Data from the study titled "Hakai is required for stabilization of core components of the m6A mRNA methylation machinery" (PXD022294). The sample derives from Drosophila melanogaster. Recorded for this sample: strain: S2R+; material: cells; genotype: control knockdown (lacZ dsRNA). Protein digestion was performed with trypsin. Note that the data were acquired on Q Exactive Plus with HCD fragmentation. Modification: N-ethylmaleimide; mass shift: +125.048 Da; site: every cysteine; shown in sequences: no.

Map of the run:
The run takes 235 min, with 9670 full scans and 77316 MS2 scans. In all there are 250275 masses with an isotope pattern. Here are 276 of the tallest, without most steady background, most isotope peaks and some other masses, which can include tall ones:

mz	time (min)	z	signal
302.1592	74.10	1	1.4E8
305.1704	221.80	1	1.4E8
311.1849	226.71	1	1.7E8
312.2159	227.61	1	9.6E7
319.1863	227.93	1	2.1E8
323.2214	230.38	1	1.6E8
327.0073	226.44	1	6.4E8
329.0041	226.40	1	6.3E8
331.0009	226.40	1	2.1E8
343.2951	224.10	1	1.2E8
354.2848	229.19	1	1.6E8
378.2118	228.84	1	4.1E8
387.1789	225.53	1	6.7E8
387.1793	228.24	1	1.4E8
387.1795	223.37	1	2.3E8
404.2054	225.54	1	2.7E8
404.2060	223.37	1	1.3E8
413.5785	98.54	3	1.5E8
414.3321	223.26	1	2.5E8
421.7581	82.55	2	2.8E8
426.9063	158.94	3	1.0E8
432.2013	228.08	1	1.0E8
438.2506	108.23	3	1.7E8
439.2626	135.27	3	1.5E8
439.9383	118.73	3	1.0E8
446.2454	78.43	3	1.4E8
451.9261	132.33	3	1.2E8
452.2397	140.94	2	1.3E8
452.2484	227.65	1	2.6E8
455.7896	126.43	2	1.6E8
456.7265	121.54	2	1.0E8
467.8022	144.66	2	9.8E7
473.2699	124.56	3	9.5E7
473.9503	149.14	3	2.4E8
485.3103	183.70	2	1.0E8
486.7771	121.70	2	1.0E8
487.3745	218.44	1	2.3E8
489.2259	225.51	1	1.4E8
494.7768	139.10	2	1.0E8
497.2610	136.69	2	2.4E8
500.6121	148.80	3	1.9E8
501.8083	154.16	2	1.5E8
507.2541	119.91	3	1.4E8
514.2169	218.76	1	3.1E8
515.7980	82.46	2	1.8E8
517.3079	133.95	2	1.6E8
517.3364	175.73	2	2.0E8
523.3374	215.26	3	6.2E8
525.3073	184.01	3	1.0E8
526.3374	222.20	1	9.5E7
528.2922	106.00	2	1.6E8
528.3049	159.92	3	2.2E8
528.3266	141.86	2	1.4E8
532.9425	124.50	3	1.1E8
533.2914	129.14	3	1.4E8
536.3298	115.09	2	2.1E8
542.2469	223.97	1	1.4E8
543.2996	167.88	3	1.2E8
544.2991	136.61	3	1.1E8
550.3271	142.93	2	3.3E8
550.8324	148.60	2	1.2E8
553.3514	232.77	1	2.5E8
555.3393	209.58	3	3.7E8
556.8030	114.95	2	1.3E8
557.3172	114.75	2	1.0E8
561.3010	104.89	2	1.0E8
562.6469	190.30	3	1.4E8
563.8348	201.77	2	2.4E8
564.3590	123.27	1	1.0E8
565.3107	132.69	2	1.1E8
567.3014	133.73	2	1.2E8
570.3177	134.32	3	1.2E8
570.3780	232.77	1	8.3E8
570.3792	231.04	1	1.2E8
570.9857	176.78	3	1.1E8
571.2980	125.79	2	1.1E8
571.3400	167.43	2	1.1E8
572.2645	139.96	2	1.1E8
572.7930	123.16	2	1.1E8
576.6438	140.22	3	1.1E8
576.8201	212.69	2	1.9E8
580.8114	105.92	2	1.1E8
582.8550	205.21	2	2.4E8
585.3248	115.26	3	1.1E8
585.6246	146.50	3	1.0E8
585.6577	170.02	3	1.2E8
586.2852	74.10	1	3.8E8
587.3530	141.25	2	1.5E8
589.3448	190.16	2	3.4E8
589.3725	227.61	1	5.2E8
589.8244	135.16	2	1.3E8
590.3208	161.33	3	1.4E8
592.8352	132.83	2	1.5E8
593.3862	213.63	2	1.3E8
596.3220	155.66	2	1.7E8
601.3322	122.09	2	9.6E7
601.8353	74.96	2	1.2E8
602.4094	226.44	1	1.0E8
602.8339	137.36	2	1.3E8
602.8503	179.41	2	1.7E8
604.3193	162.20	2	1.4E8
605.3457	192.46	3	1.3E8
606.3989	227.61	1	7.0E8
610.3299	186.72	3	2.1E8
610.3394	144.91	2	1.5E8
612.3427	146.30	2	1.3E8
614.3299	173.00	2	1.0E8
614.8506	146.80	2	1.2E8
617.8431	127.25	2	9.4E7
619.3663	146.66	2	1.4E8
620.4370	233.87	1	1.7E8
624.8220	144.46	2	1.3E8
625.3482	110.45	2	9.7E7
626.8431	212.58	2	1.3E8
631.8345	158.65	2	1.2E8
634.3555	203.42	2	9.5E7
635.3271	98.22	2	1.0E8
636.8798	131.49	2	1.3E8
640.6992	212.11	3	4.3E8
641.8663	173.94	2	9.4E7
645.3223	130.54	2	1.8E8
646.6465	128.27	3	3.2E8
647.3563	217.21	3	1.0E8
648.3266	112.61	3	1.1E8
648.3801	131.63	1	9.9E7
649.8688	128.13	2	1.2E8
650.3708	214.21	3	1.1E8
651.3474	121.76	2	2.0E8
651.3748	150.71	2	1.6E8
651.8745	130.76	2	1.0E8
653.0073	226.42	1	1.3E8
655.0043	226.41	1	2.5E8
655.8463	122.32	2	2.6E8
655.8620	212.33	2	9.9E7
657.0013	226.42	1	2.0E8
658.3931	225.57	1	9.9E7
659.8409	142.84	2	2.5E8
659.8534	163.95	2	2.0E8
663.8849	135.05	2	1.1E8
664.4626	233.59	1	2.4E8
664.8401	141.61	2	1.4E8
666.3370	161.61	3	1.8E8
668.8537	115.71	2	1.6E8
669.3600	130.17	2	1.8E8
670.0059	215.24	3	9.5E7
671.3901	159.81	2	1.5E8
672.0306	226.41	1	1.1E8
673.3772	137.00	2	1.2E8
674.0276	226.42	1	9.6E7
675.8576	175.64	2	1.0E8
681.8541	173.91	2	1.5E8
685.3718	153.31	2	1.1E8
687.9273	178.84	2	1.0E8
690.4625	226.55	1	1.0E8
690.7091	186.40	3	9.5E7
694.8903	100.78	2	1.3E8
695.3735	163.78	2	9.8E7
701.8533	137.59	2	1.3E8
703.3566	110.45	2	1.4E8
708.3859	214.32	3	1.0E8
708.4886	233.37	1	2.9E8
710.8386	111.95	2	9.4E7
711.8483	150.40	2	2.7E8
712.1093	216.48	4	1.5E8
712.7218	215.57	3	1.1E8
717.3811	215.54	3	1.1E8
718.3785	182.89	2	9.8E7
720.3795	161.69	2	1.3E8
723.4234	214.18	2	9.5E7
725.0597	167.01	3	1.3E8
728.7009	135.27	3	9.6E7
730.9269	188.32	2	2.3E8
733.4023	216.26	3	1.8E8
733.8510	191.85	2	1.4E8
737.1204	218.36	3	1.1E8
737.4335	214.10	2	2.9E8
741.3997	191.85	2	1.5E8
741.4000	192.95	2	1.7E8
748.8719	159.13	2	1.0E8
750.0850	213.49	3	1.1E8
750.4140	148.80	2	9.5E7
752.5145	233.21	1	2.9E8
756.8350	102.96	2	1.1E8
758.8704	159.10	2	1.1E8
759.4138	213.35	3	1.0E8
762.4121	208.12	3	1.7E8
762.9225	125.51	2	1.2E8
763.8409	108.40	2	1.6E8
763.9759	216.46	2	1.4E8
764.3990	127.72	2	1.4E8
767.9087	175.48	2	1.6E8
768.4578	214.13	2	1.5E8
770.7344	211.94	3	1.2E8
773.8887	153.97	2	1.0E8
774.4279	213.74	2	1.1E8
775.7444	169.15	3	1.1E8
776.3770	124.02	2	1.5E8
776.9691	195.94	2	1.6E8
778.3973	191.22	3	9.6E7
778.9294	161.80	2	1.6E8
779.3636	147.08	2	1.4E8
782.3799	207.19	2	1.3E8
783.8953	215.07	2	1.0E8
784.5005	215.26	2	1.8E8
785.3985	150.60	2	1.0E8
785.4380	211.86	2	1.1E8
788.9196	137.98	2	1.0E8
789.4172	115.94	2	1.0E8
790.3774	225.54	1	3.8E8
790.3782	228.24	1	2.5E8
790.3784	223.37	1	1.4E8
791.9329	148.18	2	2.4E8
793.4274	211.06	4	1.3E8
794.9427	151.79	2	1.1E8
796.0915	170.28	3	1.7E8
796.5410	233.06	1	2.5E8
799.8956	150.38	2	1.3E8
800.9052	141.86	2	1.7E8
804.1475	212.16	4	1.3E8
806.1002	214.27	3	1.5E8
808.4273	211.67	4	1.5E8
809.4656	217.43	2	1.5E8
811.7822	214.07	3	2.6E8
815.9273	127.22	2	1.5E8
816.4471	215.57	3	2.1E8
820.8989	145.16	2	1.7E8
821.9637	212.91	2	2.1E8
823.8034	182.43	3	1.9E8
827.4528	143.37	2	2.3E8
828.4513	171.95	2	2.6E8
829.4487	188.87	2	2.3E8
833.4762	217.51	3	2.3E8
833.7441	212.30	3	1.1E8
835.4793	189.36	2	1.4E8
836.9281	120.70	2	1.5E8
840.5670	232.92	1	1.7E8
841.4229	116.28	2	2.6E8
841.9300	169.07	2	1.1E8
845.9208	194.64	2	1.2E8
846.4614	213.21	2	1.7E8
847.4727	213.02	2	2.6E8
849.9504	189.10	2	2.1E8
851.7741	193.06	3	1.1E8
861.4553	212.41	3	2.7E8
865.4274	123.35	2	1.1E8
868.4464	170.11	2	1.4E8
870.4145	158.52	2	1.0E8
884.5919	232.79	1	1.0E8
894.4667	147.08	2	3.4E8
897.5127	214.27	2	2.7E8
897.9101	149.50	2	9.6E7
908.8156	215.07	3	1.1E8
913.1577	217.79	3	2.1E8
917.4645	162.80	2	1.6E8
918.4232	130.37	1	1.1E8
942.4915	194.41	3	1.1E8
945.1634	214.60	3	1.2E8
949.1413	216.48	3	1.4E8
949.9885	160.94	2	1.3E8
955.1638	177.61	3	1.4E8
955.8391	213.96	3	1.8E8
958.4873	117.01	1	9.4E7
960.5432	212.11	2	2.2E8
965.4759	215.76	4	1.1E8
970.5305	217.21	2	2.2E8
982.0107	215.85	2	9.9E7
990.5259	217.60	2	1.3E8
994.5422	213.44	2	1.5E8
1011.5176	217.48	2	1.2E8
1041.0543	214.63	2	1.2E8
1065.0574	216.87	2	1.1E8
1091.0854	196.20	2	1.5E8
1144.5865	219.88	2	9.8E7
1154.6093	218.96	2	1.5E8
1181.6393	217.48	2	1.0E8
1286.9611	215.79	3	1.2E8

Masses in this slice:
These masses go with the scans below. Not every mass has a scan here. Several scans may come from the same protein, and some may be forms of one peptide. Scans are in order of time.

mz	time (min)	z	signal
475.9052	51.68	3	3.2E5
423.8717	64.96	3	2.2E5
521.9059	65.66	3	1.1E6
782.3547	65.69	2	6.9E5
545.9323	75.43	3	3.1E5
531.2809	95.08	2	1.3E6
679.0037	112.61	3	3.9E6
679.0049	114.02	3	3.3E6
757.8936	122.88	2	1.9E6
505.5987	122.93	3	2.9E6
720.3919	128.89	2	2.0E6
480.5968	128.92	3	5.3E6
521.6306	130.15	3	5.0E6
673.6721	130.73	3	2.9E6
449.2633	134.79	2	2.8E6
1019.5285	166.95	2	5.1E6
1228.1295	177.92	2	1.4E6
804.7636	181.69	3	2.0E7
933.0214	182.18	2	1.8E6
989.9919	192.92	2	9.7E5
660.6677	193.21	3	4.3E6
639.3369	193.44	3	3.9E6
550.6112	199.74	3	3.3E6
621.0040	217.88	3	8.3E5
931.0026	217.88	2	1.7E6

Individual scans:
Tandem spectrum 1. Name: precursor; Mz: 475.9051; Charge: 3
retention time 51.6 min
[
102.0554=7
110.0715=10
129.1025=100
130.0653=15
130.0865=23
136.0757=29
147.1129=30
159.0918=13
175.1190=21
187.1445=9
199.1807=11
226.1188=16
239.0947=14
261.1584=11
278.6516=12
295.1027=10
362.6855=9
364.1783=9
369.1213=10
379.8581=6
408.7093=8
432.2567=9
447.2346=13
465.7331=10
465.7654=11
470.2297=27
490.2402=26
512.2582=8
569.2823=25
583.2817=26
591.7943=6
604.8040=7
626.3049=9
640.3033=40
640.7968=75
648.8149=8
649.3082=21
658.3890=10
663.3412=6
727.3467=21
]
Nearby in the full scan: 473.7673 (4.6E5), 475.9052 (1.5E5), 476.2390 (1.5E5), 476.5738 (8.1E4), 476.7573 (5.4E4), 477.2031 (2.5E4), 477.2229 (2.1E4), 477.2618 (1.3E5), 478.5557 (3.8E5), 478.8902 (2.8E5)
Fragment annotation:
129.1025 y1-H2O
640.3033 b9++
147.1129 y1
136.0757 Imm-Y
470.2297 prec-NH3+++
583.2817 b8++
490.2402 b7++
130.0865 y1-NH3
159.0918 Imm-W
447.2346 y3
278.6516 b4++
261.1584 y2
626.3049 y9-H2O++
408.7093 b6++
102.0554 Imm-E
Call: RENRPYYWNK (99%)
Protein: SD08128p (Pcif1, Q960B9)

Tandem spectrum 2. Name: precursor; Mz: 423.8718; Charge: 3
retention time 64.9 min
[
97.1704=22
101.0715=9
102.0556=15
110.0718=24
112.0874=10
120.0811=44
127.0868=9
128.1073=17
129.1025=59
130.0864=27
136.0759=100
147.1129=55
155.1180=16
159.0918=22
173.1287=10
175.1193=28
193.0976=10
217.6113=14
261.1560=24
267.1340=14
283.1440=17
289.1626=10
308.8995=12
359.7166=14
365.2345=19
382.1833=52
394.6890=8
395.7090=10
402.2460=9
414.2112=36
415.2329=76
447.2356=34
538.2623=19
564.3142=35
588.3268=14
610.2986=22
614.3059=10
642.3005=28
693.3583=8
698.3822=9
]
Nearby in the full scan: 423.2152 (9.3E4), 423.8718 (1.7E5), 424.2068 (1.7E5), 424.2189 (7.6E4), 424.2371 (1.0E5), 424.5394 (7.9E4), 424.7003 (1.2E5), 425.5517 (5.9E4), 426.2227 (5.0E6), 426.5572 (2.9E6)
Relative to scan 1, this peptide measures about 156.10 Da lighter. Recurring here: scan 1's y1, y2 and y3.
Fragment annotation:
136.0759 Imm-Y
129.1025 y1-H2O
147.1129 y1
382.1833 b3-H2O
447.2356 y3
642.3005 b5-H2O
130.0864 y1-NH3
261.1560 y2
610.2986 y4
159.0918 Imm-W
102.0556 a1
112.0874 Imm-R-NH3
Call: ENRPYYWNK (99%)
Protein: SD08128p (Pcif1, Q960B9)

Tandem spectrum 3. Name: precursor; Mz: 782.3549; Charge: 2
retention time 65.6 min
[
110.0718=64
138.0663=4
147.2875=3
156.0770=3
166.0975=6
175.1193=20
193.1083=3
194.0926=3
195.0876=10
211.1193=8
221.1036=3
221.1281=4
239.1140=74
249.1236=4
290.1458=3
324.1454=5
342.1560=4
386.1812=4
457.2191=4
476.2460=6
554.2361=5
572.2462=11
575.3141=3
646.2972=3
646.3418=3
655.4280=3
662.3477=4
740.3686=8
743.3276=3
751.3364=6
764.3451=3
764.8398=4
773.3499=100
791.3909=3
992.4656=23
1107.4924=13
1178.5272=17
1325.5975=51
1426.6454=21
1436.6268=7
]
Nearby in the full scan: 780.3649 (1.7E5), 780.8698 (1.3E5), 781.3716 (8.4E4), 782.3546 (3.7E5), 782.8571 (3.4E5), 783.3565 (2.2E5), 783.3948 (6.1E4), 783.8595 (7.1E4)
Fragment annotation:
773.3499 prec-H2O++
239.1140 b2
110.0718 Imm-H
1325.5975 y12
992.4656 y9
1426.6454 y13
175.1193 y1
1178.5272 y11
1107.4924 y10
572.2462 b5
211.1193 a2
476.2460 y4
554.2361 b5-H2O
386.1812 b3
221.1281 int. TF-CO
457.2191 b4
249.1236 int. TF
662.3477 y6
791.3909 y7
575.3141 y5
221.1036 b2-H2O
290.1458 y2
Call: HTFADSNESVSVDR (99%)
Protein: Abnormal oocyte (ao, Q9VKM4)

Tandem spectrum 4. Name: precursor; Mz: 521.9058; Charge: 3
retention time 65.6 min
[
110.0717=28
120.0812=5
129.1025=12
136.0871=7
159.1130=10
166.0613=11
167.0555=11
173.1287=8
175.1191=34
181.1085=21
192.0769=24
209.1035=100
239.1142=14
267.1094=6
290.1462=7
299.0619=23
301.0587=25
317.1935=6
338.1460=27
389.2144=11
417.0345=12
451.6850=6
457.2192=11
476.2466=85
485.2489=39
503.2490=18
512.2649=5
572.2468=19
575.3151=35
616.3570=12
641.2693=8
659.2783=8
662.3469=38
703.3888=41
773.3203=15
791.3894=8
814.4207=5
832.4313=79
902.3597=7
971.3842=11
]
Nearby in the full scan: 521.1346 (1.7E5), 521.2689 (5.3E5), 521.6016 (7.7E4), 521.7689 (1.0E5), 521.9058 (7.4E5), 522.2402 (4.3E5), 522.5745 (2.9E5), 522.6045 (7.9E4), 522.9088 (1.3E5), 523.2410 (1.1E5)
The same neutral mass as scan 3, at another charge and at about the same time. Shared peaks include that scan's b4, b5, y1, y2, y4, y5, y6 and y7.
Fragment annotation:
476.2466 y4
662.3469 y6
575.3151 y5
175.1191 y1
110.0717 Imm-H
572.2468 b5
773.3203 b7
239.1142 b2
457.2192 b4
971.3842 b9-H2O
389.2144 y3
641.2693 b6-H2O
659.2783 b6
791.3894 y7
902.3597 b8
290.1462 y2
451.6850 b8++
120.0812 Imm-F
Call: HTFADSNESVSVDR (99%)
Protein: Abnormal oocyte (ao, Q9VKM4)
Probable co-eluting peptide: AHESWLAAR (2+, m/z 520.77): b2 209.1035, y3 317.1935, b3 338.1460, y5 616.3570, y6 703.3888, y7 832.4313

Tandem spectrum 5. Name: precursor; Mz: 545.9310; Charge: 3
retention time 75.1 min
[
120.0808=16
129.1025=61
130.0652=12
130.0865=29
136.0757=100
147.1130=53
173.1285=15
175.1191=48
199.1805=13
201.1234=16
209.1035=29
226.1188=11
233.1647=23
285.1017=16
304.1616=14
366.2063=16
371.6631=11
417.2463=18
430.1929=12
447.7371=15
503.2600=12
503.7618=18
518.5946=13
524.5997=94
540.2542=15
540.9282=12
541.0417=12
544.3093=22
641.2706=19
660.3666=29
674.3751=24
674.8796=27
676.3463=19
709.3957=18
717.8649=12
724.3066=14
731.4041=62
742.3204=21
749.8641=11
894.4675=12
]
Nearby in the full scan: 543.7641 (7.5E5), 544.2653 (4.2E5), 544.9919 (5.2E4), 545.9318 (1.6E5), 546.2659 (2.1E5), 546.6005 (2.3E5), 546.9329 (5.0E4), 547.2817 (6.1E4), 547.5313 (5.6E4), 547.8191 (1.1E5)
Fragment annotation:
136.0757 Imm-Y
524.5997 prec-CH4SO+++
731.4041 y6
175.1191 y1
660.3666 y5
742.3204 b6
676.3463 y11++
641.2706 b5
417.2463 y3
366.2063 y6++
285.1017 b2
540.2542 prec-NH3+++
447.7371 y7++
724.3066 b6-H2O
304.1616 y2
717.8649 y12-CH4SO++
894.4675 y7
749.8641 y12++
371.6631 b6++
Call: HM(ox)ELNTYADKIER (99%)
Protein: Probable isocitrate dehydrogenase [NAD] subunit alpha, mitochondrial (Idh3a, Q9VWH4)

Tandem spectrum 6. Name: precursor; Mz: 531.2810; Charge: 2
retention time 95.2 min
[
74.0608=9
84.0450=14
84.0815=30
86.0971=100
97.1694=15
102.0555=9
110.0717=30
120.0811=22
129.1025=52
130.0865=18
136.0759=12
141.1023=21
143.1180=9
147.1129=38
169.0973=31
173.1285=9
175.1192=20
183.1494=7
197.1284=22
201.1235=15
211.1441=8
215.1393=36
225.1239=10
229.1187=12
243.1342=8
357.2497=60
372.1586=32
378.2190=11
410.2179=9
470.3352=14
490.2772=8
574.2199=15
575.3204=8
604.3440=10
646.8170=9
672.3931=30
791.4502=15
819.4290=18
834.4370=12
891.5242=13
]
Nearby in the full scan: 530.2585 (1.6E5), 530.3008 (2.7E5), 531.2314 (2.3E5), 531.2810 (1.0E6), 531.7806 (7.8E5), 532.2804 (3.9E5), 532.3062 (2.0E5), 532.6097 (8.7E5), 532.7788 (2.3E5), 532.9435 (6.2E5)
Fragment annotation:
86.0971 Imm-L/I
357.2497 y3
129.1025 y1-H2O
147.1129 y1
215.1393 a2
372.1586 b3-H2O
84.0815 Imm-K-NH3
672.3931 y6
130.0865 y1-NH3
819.4290 y7
201.1235 int. DI-CO
574.2199 b5-H2O
470.3352 y4
84.0450 Imm-E-H2O
229.1187 int. DI
378.2190 y7-CH4SO++
225.1239 b2-H2O
410.2179 y7++
102.0555 a1
243.1342 b2
211.1441 int. IP
183.1494 int. IP-CO
Call: EIM(ox)SDIPIK (99%)
Protein: SD08128p (Pcif1, Q960B9)

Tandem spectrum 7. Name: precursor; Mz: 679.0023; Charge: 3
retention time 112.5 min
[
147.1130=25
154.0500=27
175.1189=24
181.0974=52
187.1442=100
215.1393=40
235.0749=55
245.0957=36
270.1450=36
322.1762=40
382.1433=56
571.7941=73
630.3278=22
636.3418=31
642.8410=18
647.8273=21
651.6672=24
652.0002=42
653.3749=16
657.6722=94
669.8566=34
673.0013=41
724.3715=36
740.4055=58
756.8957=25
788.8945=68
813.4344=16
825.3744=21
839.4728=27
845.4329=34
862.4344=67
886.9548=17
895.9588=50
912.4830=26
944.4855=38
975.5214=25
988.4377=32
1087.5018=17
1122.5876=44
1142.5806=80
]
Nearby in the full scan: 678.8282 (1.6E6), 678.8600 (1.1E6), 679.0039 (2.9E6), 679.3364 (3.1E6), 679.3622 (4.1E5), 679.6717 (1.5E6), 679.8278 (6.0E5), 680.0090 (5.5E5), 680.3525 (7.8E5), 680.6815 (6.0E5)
Fragment annotation:
187.1442 y3++
657.6722 prec-CH4SO+++
788.8945 y12++
181.0974 b2-CH4SO
895.9588 y14++
673.0013 prec-H2O+++
944.4855 y15++
724.3715 y11++
245.0957 b2
845.4329 y13++
912.4830 y15-CH4SO++
147.1130 y1
756.8957 y12-CH4SO++
642.8410 y10++
886.9548 y14-H2O++
813.4344 y13-CH4SO++
Call: M(ox)PTIEYLQDRDHM(ox)IIK (99%)
Protein: SD08128p (Pcif1, Q960B9)

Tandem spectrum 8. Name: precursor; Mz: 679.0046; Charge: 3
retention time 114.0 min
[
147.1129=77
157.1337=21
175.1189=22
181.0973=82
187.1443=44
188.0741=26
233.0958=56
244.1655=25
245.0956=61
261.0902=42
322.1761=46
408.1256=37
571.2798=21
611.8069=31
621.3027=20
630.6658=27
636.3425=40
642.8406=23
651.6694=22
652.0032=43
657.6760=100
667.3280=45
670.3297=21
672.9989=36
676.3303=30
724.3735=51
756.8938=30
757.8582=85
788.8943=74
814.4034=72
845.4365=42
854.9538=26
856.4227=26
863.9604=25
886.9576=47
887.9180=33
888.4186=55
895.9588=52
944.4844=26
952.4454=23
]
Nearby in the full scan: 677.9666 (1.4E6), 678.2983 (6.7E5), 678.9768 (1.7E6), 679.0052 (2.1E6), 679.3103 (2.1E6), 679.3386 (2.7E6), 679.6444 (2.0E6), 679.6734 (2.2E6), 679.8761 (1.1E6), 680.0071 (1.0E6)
The same precursor as scan 7. Shared peaks include that scan's y1, y3++, y10++, y11++, y12++, y13++, y14++ and y15++.
Fragment annotation:
657.6760 prec-CH4SO+++
181.0973 b2-CH4SO
147.1129 y1
788.8943 y12++
245.0956 b2
895.9588 y14++
724.3735 y11++
886.9576 y14-H2O++
187.1443 y3++
845.4365 y13++
672.9989 prec-H2O+++
756.8938 y12-CH4SO++
944.4844 y15++
863.9604 y14-CH4SO++
642.8406 y10++
Call: M(ox)PTIEYLQDRDHM(ox)IIK (99%)
Protein: SD08128p (Pcif1, Q960B9)

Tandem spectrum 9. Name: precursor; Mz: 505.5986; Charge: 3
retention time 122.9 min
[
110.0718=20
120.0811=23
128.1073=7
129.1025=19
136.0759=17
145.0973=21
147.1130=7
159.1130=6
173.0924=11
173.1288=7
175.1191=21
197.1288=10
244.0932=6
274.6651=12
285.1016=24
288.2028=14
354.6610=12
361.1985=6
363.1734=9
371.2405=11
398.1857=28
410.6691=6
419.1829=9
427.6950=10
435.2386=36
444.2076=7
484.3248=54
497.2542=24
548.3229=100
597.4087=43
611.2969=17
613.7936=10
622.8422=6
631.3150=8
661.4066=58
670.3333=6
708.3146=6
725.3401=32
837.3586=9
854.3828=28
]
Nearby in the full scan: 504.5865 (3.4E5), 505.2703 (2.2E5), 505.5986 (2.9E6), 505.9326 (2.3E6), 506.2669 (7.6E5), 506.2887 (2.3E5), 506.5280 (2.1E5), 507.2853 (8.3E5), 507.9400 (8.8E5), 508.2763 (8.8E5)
Fragment annotation:
548.3229 y4
661.4066 y5
484.3248 y4-CH4SO
597.4087 y5-CH4SO
435.2386 y3
725.3401 b6
398.1857 b3
854.3828 b7
285.1016 b2
497.2542 b4
175.1191 y1
110.0718 Imm-H
611.2969 b5
288.2028 y2
274.6651 y4++
354.6610 b6-NH3++
371.2405 y3-CH4SO
427.6950 b7++
419.1829 b7-NH3++
363.1734 b6++
837.3586 b7-NH3
708.3146 b6-NH3
244.0932 int. NE
Call: M(ox)HLVNNELLM(ox)LR (99%)
Protein: Abnormal oocyte (ao, Q9VKM4)

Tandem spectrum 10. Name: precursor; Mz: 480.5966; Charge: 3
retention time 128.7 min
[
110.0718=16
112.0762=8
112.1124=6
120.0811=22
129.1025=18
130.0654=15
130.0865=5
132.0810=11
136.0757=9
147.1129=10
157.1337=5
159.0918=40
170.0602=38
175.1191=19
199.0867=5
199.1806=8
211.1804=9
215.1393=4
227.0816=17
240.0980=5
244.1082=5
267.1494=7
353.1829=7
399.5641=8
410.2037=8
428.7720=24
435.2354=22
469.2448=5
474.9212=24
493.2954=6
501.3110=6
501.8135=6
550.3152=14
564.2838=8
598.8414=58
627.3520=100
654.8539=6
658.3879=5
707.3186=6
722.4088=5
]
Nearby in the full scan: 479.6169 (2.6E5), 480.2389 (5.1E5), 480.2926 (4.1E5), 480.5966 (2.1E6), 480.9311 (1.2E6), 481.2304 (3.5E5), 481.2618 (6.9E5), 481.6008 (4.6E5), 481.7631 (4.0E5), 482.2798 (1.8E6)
Fragment annotation:
627.3520 y11++
598.8414 y10++
159.0918 Imm-W
428.7720 y7++
474.9212 prec-NH3+++
175.1191 y1
550.3152 y9++
399.5641 y10+++
493.2954 y8++
244.1082 b2
Call: WGPNEIRVEALR (99%)
Protein: SD08128p (Pcif1, Q960B9)

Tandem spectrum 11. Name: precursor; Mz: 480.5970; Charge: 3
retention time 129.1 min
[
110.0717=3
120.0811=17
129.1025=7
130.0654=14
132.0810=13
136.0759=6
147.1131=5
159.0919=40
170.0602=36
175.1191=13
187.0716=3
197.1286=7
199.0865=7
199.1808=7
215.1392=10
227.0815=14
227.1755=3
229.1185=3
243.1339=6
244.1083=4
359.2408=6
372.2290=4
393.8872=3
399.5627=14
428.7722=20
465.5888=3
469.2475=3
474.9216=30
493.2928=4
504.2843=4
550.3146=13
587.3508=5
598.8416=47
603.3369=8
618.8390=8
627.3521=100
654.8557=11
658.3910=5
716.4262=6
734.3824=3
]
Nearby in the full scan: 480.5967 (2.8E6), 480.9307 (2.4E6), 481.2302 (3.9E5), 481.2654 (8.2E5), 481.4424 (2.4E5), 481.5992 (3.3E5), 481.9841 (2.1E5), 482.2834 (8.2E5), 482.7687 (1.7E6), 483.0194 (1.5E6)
Same precursor as scan 10 and at about the same time. Shared peaks include scan 10's b2, y1, y7++, y8++, y9++, y10++, y10+++ and y11++.
Fragment annotation:
627.3521 y11++
598.8416 y10++
159.0919 Imm-W
474.9216 prec-NH3+++
428.7722 y7++
399.5627 y10+++
175.1191 y1
550.3146 y9++
215.1392 int. EI-CO
618.8390 y11-NH3++
243.1339 int. EI
359.2408 y3
587.3508 y5
372.2290 y6++
244.1083 b2
493.2928 y8++
229.1185 int. VE
Call: WGPNEIRVEALR (99%)
Protein: SD08128p (Pcif1, Q960B9)

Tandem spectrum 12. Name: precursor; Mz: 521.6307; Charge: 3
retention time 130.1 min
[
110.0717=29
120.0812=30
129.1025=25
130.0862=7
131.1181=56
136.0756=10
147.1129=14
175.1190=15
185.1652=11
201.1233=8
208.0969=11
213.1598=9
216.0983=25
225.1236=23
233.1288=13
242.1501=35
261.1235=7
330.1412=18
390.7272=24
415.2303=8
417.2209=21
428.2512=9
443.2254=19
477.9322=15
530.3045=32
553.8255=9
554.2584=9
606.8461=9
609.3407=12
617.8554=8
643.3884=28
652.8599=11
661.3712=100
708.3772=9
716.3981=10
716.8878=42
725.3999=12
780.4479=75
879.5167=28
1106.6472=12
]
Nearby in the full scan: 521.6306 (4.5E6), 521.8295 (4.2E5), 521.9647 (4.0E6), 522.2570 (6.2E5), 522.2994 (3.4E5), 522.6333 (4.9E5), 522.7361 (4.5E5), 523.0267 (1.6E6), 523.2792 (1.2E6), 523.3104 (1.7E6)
Fragment annotation:
661.3712 y11++
780.4479 y6
716.8878 y12-NH3++
242.1501 b2
530.3045 y4
110.0717 Imm-H
643.3884 y5
879.5167 y7
216.0983 int. QS
390.7272 y6++
225.1236 b2-NH3
417.2209 y3
443.2254 int. SQNL
330.1412 int. SQN
175.1190 y1
609.3407 y10-NH3++
1106.6472 y9
725.3999 y12++
652.8599 y11-NH3++
185.1652 int. LV-CO
716.3981 y12-H2O++
554.2584 b5-NH3
213.1598 int. LV
553.8255 y9++
617.8554 y10++
Call: LQSQNLVHLLQNR (99%)
Protein: Abnormal oocyte (ao, Q9VKM4)

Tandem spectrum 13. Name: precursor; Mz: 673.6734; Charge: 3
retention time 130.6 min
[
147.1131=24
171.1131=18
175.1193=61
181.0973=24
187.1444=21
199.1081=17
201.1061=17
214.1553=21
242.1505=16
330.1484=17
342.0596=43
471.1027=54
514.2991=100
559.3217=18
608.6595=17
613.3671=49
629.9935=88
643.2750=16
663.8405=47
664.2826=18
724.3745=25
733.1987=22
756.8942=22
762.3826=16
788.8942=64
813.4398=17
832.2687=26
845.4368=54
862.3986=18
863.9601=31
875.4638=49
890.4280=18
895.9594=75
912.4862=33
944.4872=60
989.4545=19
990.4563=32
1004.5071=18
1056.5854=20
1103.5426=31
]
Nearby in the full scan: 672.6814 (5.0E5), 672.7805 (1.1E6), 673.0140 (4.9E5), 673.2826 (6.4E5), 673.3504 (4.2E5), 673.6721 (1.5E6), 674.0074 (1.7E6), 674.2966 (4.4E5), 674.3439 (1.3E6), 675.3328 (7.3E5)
Relative to scan 7, the neutral mass is about 15.99 Da lighter. Shared peaks include that scan's y1, y3++, y11++, y12++, y13++, y14++ and y15++.
Fragment annotation:
629.9935 y15+++
895.9594 y14++
788.8942 y12++
944.4872 y15++
845.4368 y13++
912.4862 y15-CH4SO++
863.9601 y14-CH4SO++
724.3745 y11++
147.1131 y1
756.8942 y12-CH4SO++
187.1444 y3++
201.1061 a2
330.1484 b3
813.4398 y13-CH4SO++
Call: MPTIEYLQDRDHM(ox)IIK (90%)
Protein: SD08128p (Pcif1, Q960B9)

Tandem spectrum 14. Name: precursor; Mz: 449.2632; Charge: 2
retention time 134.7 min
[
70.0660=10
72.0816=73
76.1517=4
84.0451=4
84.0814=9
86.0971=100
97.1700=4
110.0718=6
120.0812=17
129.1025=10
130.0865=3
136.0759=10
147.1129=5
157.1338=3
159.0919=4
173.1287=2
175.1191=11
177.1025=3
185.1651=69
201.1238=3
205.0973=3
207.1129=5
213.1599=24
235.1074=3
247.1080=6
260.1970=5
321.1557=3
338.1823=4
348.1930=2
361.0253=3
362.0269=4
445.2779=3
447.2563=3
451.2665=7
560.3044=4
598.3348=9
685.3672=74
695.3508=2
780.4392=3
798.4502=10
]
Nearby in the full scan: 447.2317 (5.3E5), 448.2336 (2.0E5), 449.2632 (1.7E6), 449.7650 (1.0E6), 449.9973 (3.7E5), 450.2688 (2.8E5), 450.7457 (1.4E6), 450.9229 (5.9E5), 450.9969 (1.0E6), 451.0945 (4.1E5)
Fragment annotation:
86.0971 Imm-L/I
685.3672 y5
72.0816 Imm-V
185.1651 a2
213.1599 b2
120.0812 Imm-F
175.1191 y1
136.0759 Imm-Y
798.4502 y6
598.3348 y4
451.2665 y3
207.1129 int. SF-CO
338.1823 y2
235.1074 int. SF
201.1238 int. LS
780.4392 y6-H2O
321.1557 y2-NH3
447.2563 b4
348.1930 int. LSF
173.1287 int. LS-CO
Call: VLSFLYR (99%)
Protein: Abnormal oocyte (ao, Q9VKM4)

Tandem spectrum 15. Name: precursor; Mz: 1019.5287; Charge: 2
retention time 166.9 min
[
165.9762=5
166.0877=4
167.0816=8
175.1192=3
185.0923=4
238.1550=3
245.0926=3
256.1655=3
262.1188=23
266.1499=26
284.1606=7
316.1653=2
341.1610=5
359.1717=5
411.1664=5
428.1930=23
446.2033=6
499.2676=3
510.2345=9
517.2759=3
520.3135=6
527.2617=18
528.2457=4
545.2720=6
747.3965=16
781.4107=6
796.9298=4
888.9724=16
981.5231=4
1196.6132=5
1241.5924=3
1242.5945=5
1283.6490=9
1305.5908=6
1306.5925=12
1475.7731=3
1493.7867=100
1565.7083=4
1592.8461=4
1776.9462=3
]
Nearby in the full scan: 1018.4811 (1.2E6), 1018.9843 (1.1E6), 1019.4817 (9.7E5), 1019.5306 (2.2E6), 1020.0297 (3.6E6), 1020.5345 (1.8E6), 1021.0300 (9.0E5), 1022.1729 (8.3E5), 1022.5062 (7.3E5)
Fragment annotation:
1493.7867 y14
266.1499 int. PSV-H2O
262.1188 b2
428.1930 b4-H2O
527.2617 b5-H2O
888.9724 y17++
747.3965 y14++
1283.6490 y12
167.0816 int. PS-H2O
284.1606 int. PSV
520.3135 y4
545.2720 b5
781.4107 y7
446.2033 b4
359.1717 b3
1196.6132 y11
341.1610 b3-H2O
185.0923 int. PS
981.5231 y9
528.2457 b5-NH3
1592.8461 y15
796.9298 y15++
1776.9462 y17
1475.7731 y14-H2O
245.0926 b2-NH3
517.2759 a5
Call: FNPSVPLSSQSLSSSPYLK (99%)
Protein: Abnormal oocyte (ao, Q9VKM4)

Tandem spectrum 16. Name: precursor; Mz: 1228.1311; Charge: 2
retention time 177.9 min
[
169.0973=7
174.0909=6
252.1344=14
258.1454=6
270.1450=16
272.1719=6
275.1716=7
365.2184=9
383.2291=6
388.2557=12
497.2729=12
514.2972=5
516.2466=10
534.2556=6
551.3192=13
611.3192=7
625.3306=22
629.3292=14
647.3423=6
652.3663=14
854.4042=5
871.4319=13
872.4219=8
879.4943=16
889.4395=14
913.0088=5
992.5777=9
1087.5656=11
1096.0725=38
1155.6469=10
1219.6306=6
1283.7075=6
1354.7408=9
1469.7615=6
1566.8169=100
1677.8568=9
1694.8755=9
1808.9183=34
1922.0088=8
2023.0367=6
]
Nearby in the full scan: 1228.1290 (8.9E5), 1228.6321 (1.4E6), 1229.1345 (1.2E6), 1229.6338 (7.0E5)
Fragment annotation:
1566.8169 y13
1096.0725 y19++
1808.9183 y15
625.3306 int. PATINQ
879.4943 y7
270.1450 int. TPA
889.4395 b8
252.1344 int. TPA-H2O
629.3292 b6-H2O
652.3663 y5
551.3192 y4
871.4319 b8-H2O
497.2729 int. PATIN
388.2557 y3
1087.5656 y19-NH3++
1155.6469 y9
516.2466 b5-H2O
1677.8568 y14-NH3
1354.7408 y11
992.5777 y8
1694.8755 y14
1922.0088 y16
872.4219 b8-NH3
169.0973 int. PA
275.1716 y2
383.2291 int. PATI
2023.0367 y17
1283.7075 y10
258.1454 y2-NH3
647.3423 b6
1469.7615 y12
534.2556 b5
Call: YTPATINQPDAQYINLTYLQK (99%)
Protein: SD08128p (Pcif1, Q960B9)

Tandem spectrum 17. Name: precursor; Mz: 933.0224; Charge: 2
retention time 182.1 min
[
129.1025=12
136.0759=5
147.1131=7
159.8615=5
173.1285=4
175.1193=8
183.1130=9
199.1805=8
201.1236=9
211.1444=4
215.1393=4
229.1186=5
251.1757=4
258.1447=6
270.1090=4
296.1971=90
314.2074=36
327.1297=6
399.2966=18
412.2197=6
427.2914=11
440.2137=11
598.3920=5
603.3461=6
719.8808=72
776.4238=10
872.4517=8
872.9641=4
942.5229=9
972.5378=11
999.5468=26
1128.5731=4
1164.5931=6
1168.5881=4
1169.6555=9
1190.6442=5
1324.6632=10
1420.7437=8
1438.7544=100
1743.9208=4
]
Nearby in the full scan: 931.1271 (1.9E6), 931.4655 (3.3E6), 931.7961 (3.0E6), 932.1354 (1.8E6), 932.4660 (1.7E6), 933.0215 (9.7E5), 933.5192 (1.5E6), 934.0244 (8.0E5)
Fragment annotation:
1438.7544 y15
296.1971 b3-H2O
719.8808 y15++
314.2074 b3
999.5468 y10
399.2966 a4
129.1025 y1-H2O
427.2914 b4
440.2137 int. PGDGI
1324.6632 y14-NH3
776.4238 y16++
201.1236 b2
183.1130 b2-H2O
942.5229 y9
1169.6555 y12
147.1131 y1
327.1297 int. PGDG
258.1447 y2-NH3
603.3461 y6
270.1090 int. PGD
215.1393 int. TL
211.1444 int. IP
173.1285 a2
Call: VTLIPGDGIGPEISAAVQK (99%)
Protein: Probable isocitrate dehydrogenase [NAD] subunit alpha, mitochondrial (Idh3a, Q9VWH4)

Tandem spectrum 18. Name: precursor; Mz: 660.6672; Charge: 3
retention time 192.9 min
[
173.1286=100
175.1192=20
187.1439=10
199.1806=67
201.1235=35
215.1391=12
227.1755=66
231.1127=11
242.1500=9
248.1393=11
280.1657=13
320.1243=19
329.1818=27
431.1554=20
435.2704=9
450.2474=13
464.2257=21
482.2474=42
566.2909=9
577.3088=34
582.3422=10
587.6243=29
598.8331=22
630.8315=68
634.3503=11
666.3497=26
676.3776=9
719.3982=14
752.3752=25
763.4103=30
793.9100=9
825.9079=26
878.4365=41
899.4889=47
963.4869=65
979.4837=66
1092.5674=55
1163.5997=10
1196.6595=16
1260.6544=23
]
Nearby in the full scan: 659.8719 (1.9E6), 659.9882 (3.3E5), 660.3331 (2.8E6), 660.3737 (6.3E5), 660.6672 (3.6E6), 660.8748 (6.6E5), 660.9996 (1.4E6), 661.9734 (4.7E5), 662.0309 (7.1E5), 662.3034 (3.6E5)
Fragment annotation:
173.1286 a2
630.8315 y10++
963.4869 y7
899.4889 y7-CH4SO
482.2474 y7++
201.1235 b2
329.1818 b3
825.9079 y14++
666.3497 y11++
752.3752 y13++
1260.6544 y10
598.8331 y10-CH4SO++
175.1192 y1
320.1243 int. FGD
1196.6595 y10-CH4SO
719.3982 y5
450.2474 y7-CH4SO++
634.3503 y11-CH4SO++
1163.5997 y9
582.3422 y4
435.2704 y3
242.1500 int. LQ
793.9100 y14-CH4SO++
Call: SLQFGDAPSLPM(ox)HFFLR at M+1 (98%)
Protein: Abnormal oocyte (ao, Q9VKM4)

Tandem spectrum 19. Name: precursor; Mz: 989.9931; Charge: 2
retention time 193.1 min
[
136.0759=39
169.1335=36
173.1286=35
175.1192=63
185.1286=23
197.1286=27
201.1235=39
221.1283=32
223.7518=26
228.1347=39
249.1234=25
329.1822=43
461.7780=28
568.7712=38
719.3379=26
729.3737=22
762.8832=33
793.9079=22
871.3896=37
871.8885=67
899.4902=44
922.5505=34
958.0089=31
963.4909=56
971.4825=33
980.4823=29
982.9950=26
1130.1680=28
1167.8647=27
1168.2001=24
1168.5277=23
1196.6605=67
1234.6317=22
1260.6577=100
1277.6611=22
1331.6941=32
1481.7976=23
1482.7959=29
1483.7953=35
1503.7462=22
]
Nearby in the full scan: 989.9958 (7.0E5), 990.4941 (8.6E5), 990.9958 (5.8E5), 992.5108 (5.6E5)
Fragment annotation:
1260.6577 y10
1196.6605 y10-CH4SO
175.1192 y1
963.4909 y7
899.4902 y7-CH4SO
329.1822 b3
201.1235 b2
173.1286 a2
1331.6941 y11
719.3379 b7
1503.7462 y13
Call: SLQFGDAPSLPM(ox)HFFLR (90%)
Protein: Abnormal oocyte (ao, Q9VKM4)

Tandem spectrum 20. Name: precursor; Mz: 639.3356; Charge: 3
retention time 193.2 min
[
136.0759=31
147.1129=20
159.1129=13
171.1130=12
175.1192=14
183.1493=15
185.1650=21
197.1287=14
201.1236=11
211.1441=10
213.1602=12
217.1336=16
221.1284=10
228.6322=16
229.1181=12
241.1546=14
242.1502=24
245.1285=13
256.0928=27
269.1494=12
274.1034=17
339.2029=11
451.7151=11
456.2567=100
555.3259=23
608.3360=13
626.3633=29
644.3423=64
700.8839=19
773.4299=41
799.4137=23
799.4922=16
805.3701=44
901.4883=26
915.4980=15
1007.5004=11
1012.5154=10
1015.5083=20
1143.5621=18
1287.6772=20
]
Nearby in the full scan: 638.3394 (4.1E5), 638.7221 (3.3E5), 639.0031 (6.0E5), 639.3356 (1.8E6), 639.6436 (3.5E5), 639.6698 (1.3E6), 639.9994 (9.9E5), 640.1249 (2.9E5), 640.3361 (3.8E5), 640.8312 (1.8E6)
Fragment annotation:
456.2567 y4
805.3701 b5
773.4299 y7
136.0759 Imm-Y
626.3633 y6
901.4883 y8
242.1502 int. IQ
555.3259 y5
1015.5083 b7
1143.5621 b8
228.6322 y4++
197.1287 int. VP
175.1192 y1
171.1130 int. AV
339.2029 int. PIQ
451.7151 b6++
211.1441 b2-NH3
Call: KVWCYPIQFAVPSPR (99%)
Protein: SD08128p (Pcif1, Q960B9)

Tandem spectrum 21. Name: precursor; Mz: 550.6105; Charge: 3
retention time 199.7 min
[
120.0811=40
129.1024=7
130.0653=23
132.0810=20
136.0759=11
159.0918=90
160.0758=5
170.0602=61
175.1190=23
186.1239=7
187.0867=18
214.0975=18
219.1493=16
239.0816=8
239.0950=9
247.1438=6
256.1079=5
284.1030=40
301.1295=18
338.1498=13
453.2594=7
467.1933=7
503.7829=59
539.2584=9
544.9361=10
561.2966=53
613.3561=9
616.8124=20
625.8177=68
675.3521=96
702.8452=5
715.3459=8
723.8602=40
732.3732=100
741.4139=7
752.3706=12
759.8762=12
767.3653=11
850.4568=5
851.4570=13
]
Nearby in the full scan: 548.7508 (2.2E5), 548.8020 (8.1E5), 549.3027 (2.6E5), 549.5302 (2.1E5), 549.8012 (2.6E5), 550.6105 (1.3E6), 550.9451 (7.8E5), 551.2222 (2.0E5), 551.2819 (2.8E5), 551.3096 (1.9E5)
Fragment annotation:
732.3732 y11++
675.3521 y10++
159.0918 Imm-W
625.8177 y9++
503.7829 y7++
561.2966 y8++
120.0811 Imm-F
723.8602 y11-NH3++
284.1030 b2-NH3
175.1190 y1
616.8124 y9-H2O++
301.1295 b2
544.9361 prec-NH3+++
613.3561 y4-NH3
453.2594 y6++
741.4139 y5-NH3
Call: WNVEDTFQWLRR (99%)
Protein: SD08128p (Pcif1, Q960B9)

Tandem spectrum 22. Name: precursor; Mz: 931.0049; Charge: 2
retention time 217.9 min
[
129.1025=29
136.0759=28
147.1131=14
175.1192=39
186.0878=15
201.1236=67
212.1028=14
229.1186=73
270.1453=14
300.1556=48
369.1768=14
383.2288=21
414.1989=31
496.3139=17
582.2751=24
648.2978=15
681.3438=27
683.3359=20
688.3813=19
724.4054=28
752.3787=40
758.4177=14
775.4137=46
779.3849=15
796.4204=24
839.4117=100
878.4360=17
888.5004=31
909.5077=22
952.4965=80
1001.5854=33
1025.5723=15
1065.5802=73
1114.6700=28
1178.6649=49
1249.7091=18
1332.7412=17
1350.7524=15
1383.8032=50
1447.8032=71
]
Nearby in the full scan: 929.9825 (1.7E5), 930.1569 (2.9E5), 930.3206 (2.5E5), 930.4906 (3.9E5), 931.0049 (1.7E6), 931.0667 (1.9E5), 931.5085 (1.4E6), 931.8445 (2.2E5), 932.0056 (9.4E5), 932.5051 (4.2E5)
Fragment annotation:
839.4117 y7
952.4965 y8
229.1186 b2
1065.5802 y9
1447.8032 y13
201.1236 a2
1383.8032 y13-CH4SO
1178.6649 y10
300.1556 b3
775.4137 y7-CH4SO
752.3787 y6
175.1192 y1
1001.5854 y9-CH4SO
888.5004 y8-CH4SO
414.1989 b4
1114.6700 y10-CH4SO
724.4054 y13++
681.3438 y5
582.2751 y4
796.4204 b8
909.5077 b9
383.2288 int. PTAL
683.3359 b7
688.3813 y6-CH4SO
1249.7091 y11
1332.7412 y12-H2O
496.3139 int. PTALL
186.0878 int. AN
1350.7524 y12
270.1453 int. PTA
212.1028 int. NP
Call: DLANPTALLLSAVM(ox)M(ox)LR (90%)
Protein: Probable isocitrate dehydrogenase [NAD] subunit alpha, mitochondrial (Idh3a, Q9VWH4)

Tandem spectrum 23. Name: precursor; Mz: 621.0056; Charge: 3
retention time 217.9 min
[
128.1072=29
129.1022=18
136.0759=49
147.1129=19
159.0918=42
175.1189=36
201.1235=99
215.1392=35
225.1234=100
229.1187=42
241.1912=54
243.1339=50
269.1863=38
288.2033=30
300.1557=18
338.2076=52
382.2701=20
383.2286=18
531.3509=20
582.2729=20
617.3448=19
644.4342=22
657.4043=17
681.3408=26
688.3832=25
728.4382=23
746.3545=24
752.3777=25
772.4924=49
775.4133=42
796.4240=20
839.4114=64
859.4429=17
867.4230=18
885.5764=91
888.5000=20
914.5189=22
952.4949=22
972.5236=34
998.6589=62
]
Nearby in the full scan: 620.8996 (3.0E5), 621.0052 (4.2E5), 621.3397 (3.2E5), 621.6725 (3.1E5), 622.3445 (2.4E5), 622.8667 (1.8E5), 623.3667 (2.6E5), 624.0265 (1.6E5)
The same neutral mass as scan 22, at another charge and at about the same time. Recurring here: scan 22's b3, b8, y1, y4, y5, y6, y7 and y8.
Fragment annotation:
201.1235 a2
839.4114 y7
229.1187 b2
775.4133 y7-CH4SO
175.1189 y1
288.2033 y2
681.3408 y5
688.3832 y6-CH4SO
752.3777 y6
952.4949 y8
582.2729 y4
888.5000 y8-CH4SO
796.4240 b8
617.3448 y5-CH4SO
300.1557 b3
383.2286 int. PTAL
Call: DLANPTALLLSAVM(ox)M(ox)LR (90%)
Protein: Probable isocitrate dehydrogenase [NAD] subunit alpha, mitochondrial (Idh3a, Q9VWH4)

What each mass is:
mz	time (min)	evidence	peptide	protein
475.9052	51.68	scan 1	RENRPYYWNK	Pcif1
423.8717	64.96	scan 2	ENRPYYWNK	Pcif1
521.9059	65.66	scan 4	HTFADSNESVSVDR	Abnormal oocyte (Q9VKM4)
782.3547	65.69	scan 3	HTFADSNESVSVDR	Abnormal oocyte (Q9VKM4)
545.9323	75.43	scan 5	HM(ox)ELNTYADKIER	Idh3a
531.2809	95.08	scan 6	EIM(ox)SDIPIK	Pcif1
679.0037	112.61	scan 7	M(ox)PTIEYLQDRDHM(ox)IIK	Pcif1
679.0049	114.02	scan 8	M(ox)PTIEYLQDRDHM(ox)IIK	Pcif1
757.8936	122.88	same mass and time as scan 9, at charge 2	M(ox)HLVNNELLM(ox)LR	Abnormal oocyte (Q9VKM4)
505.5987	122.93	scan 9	M(ox)HLVNNELLM(ox)LR	Abnormal oocyte (Q9VKM4)
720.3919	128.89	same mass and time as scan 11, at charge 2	WGPNEIRVEALR	Pcif1
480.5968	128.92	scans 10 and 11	WGPNEIRVEALR	Pcif1
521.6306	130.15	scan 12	LQSQNLVHLLQNR	Abnormal oocyte (Q9VKM4)
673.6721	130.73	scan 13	MPTIEYLQDRDHM(ox)IIK	Pcif1
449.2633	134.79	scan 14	VLSFLYR	Abnormal oocyte (Q9VKM4)
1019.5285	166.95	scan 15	FNPSVPLSSQSLSSSPYLK	Abnormal oocyte (Q9VKM4)
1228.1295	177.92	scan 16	YTPATINQPDAQYINLTYLQK	Pcif1
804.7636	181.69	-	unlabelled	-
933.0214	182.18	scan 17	VTLIPGDGIGPEISAAVQK	Idh3a
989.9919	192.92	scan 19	SLQFGDAPSLPM(ox)HFFLR	Abnormal oocyte (Q9VKM4)
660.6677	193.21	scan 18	SLQFGDAPSLPM(ox)HFFLR at M+1	Abnormal oocyte (Q9VKM4)
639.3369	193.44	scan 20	KVWCYPIQFAVPSPR	Pcif1
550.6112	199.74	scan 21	WNVEDTFQWLRR	Pcif1
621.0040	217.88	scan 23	DLANPTALLLSAVM(ox)M(ox)LR	Idh3a
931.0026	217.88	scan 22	DLANPTALLLSAVM(ox)M(ox)LR	Idh3a

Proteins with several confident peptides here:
- Scans 1, 2, 6, 7, 8, 10, 11, 13, 16, 20 and 21: 8 peptides of SD08128p (Pcif1, Q960B9). These scans cover residues 151-160, 330-338, 378-389, 466-517 and 722-733 of its 920 residues.
- Scans 3, 4, 9, 12, 14, 15, 18 and 19: 6 peptides of Abnormal oocyte (ao, Q9VKM4). These scans cover residues 7-19, 287-293, 324-335, 393-423 and 429-447 of its 539 residues.
- Scans 5, 17, 22 and 23: 3 peptides of Probable isocitrate dehydrogenase [NAD] subunit alpha, mitochondrial (Idh3a, Q9VWH4). These scans cover residues 50-68 and 315-344 of its 377 residues.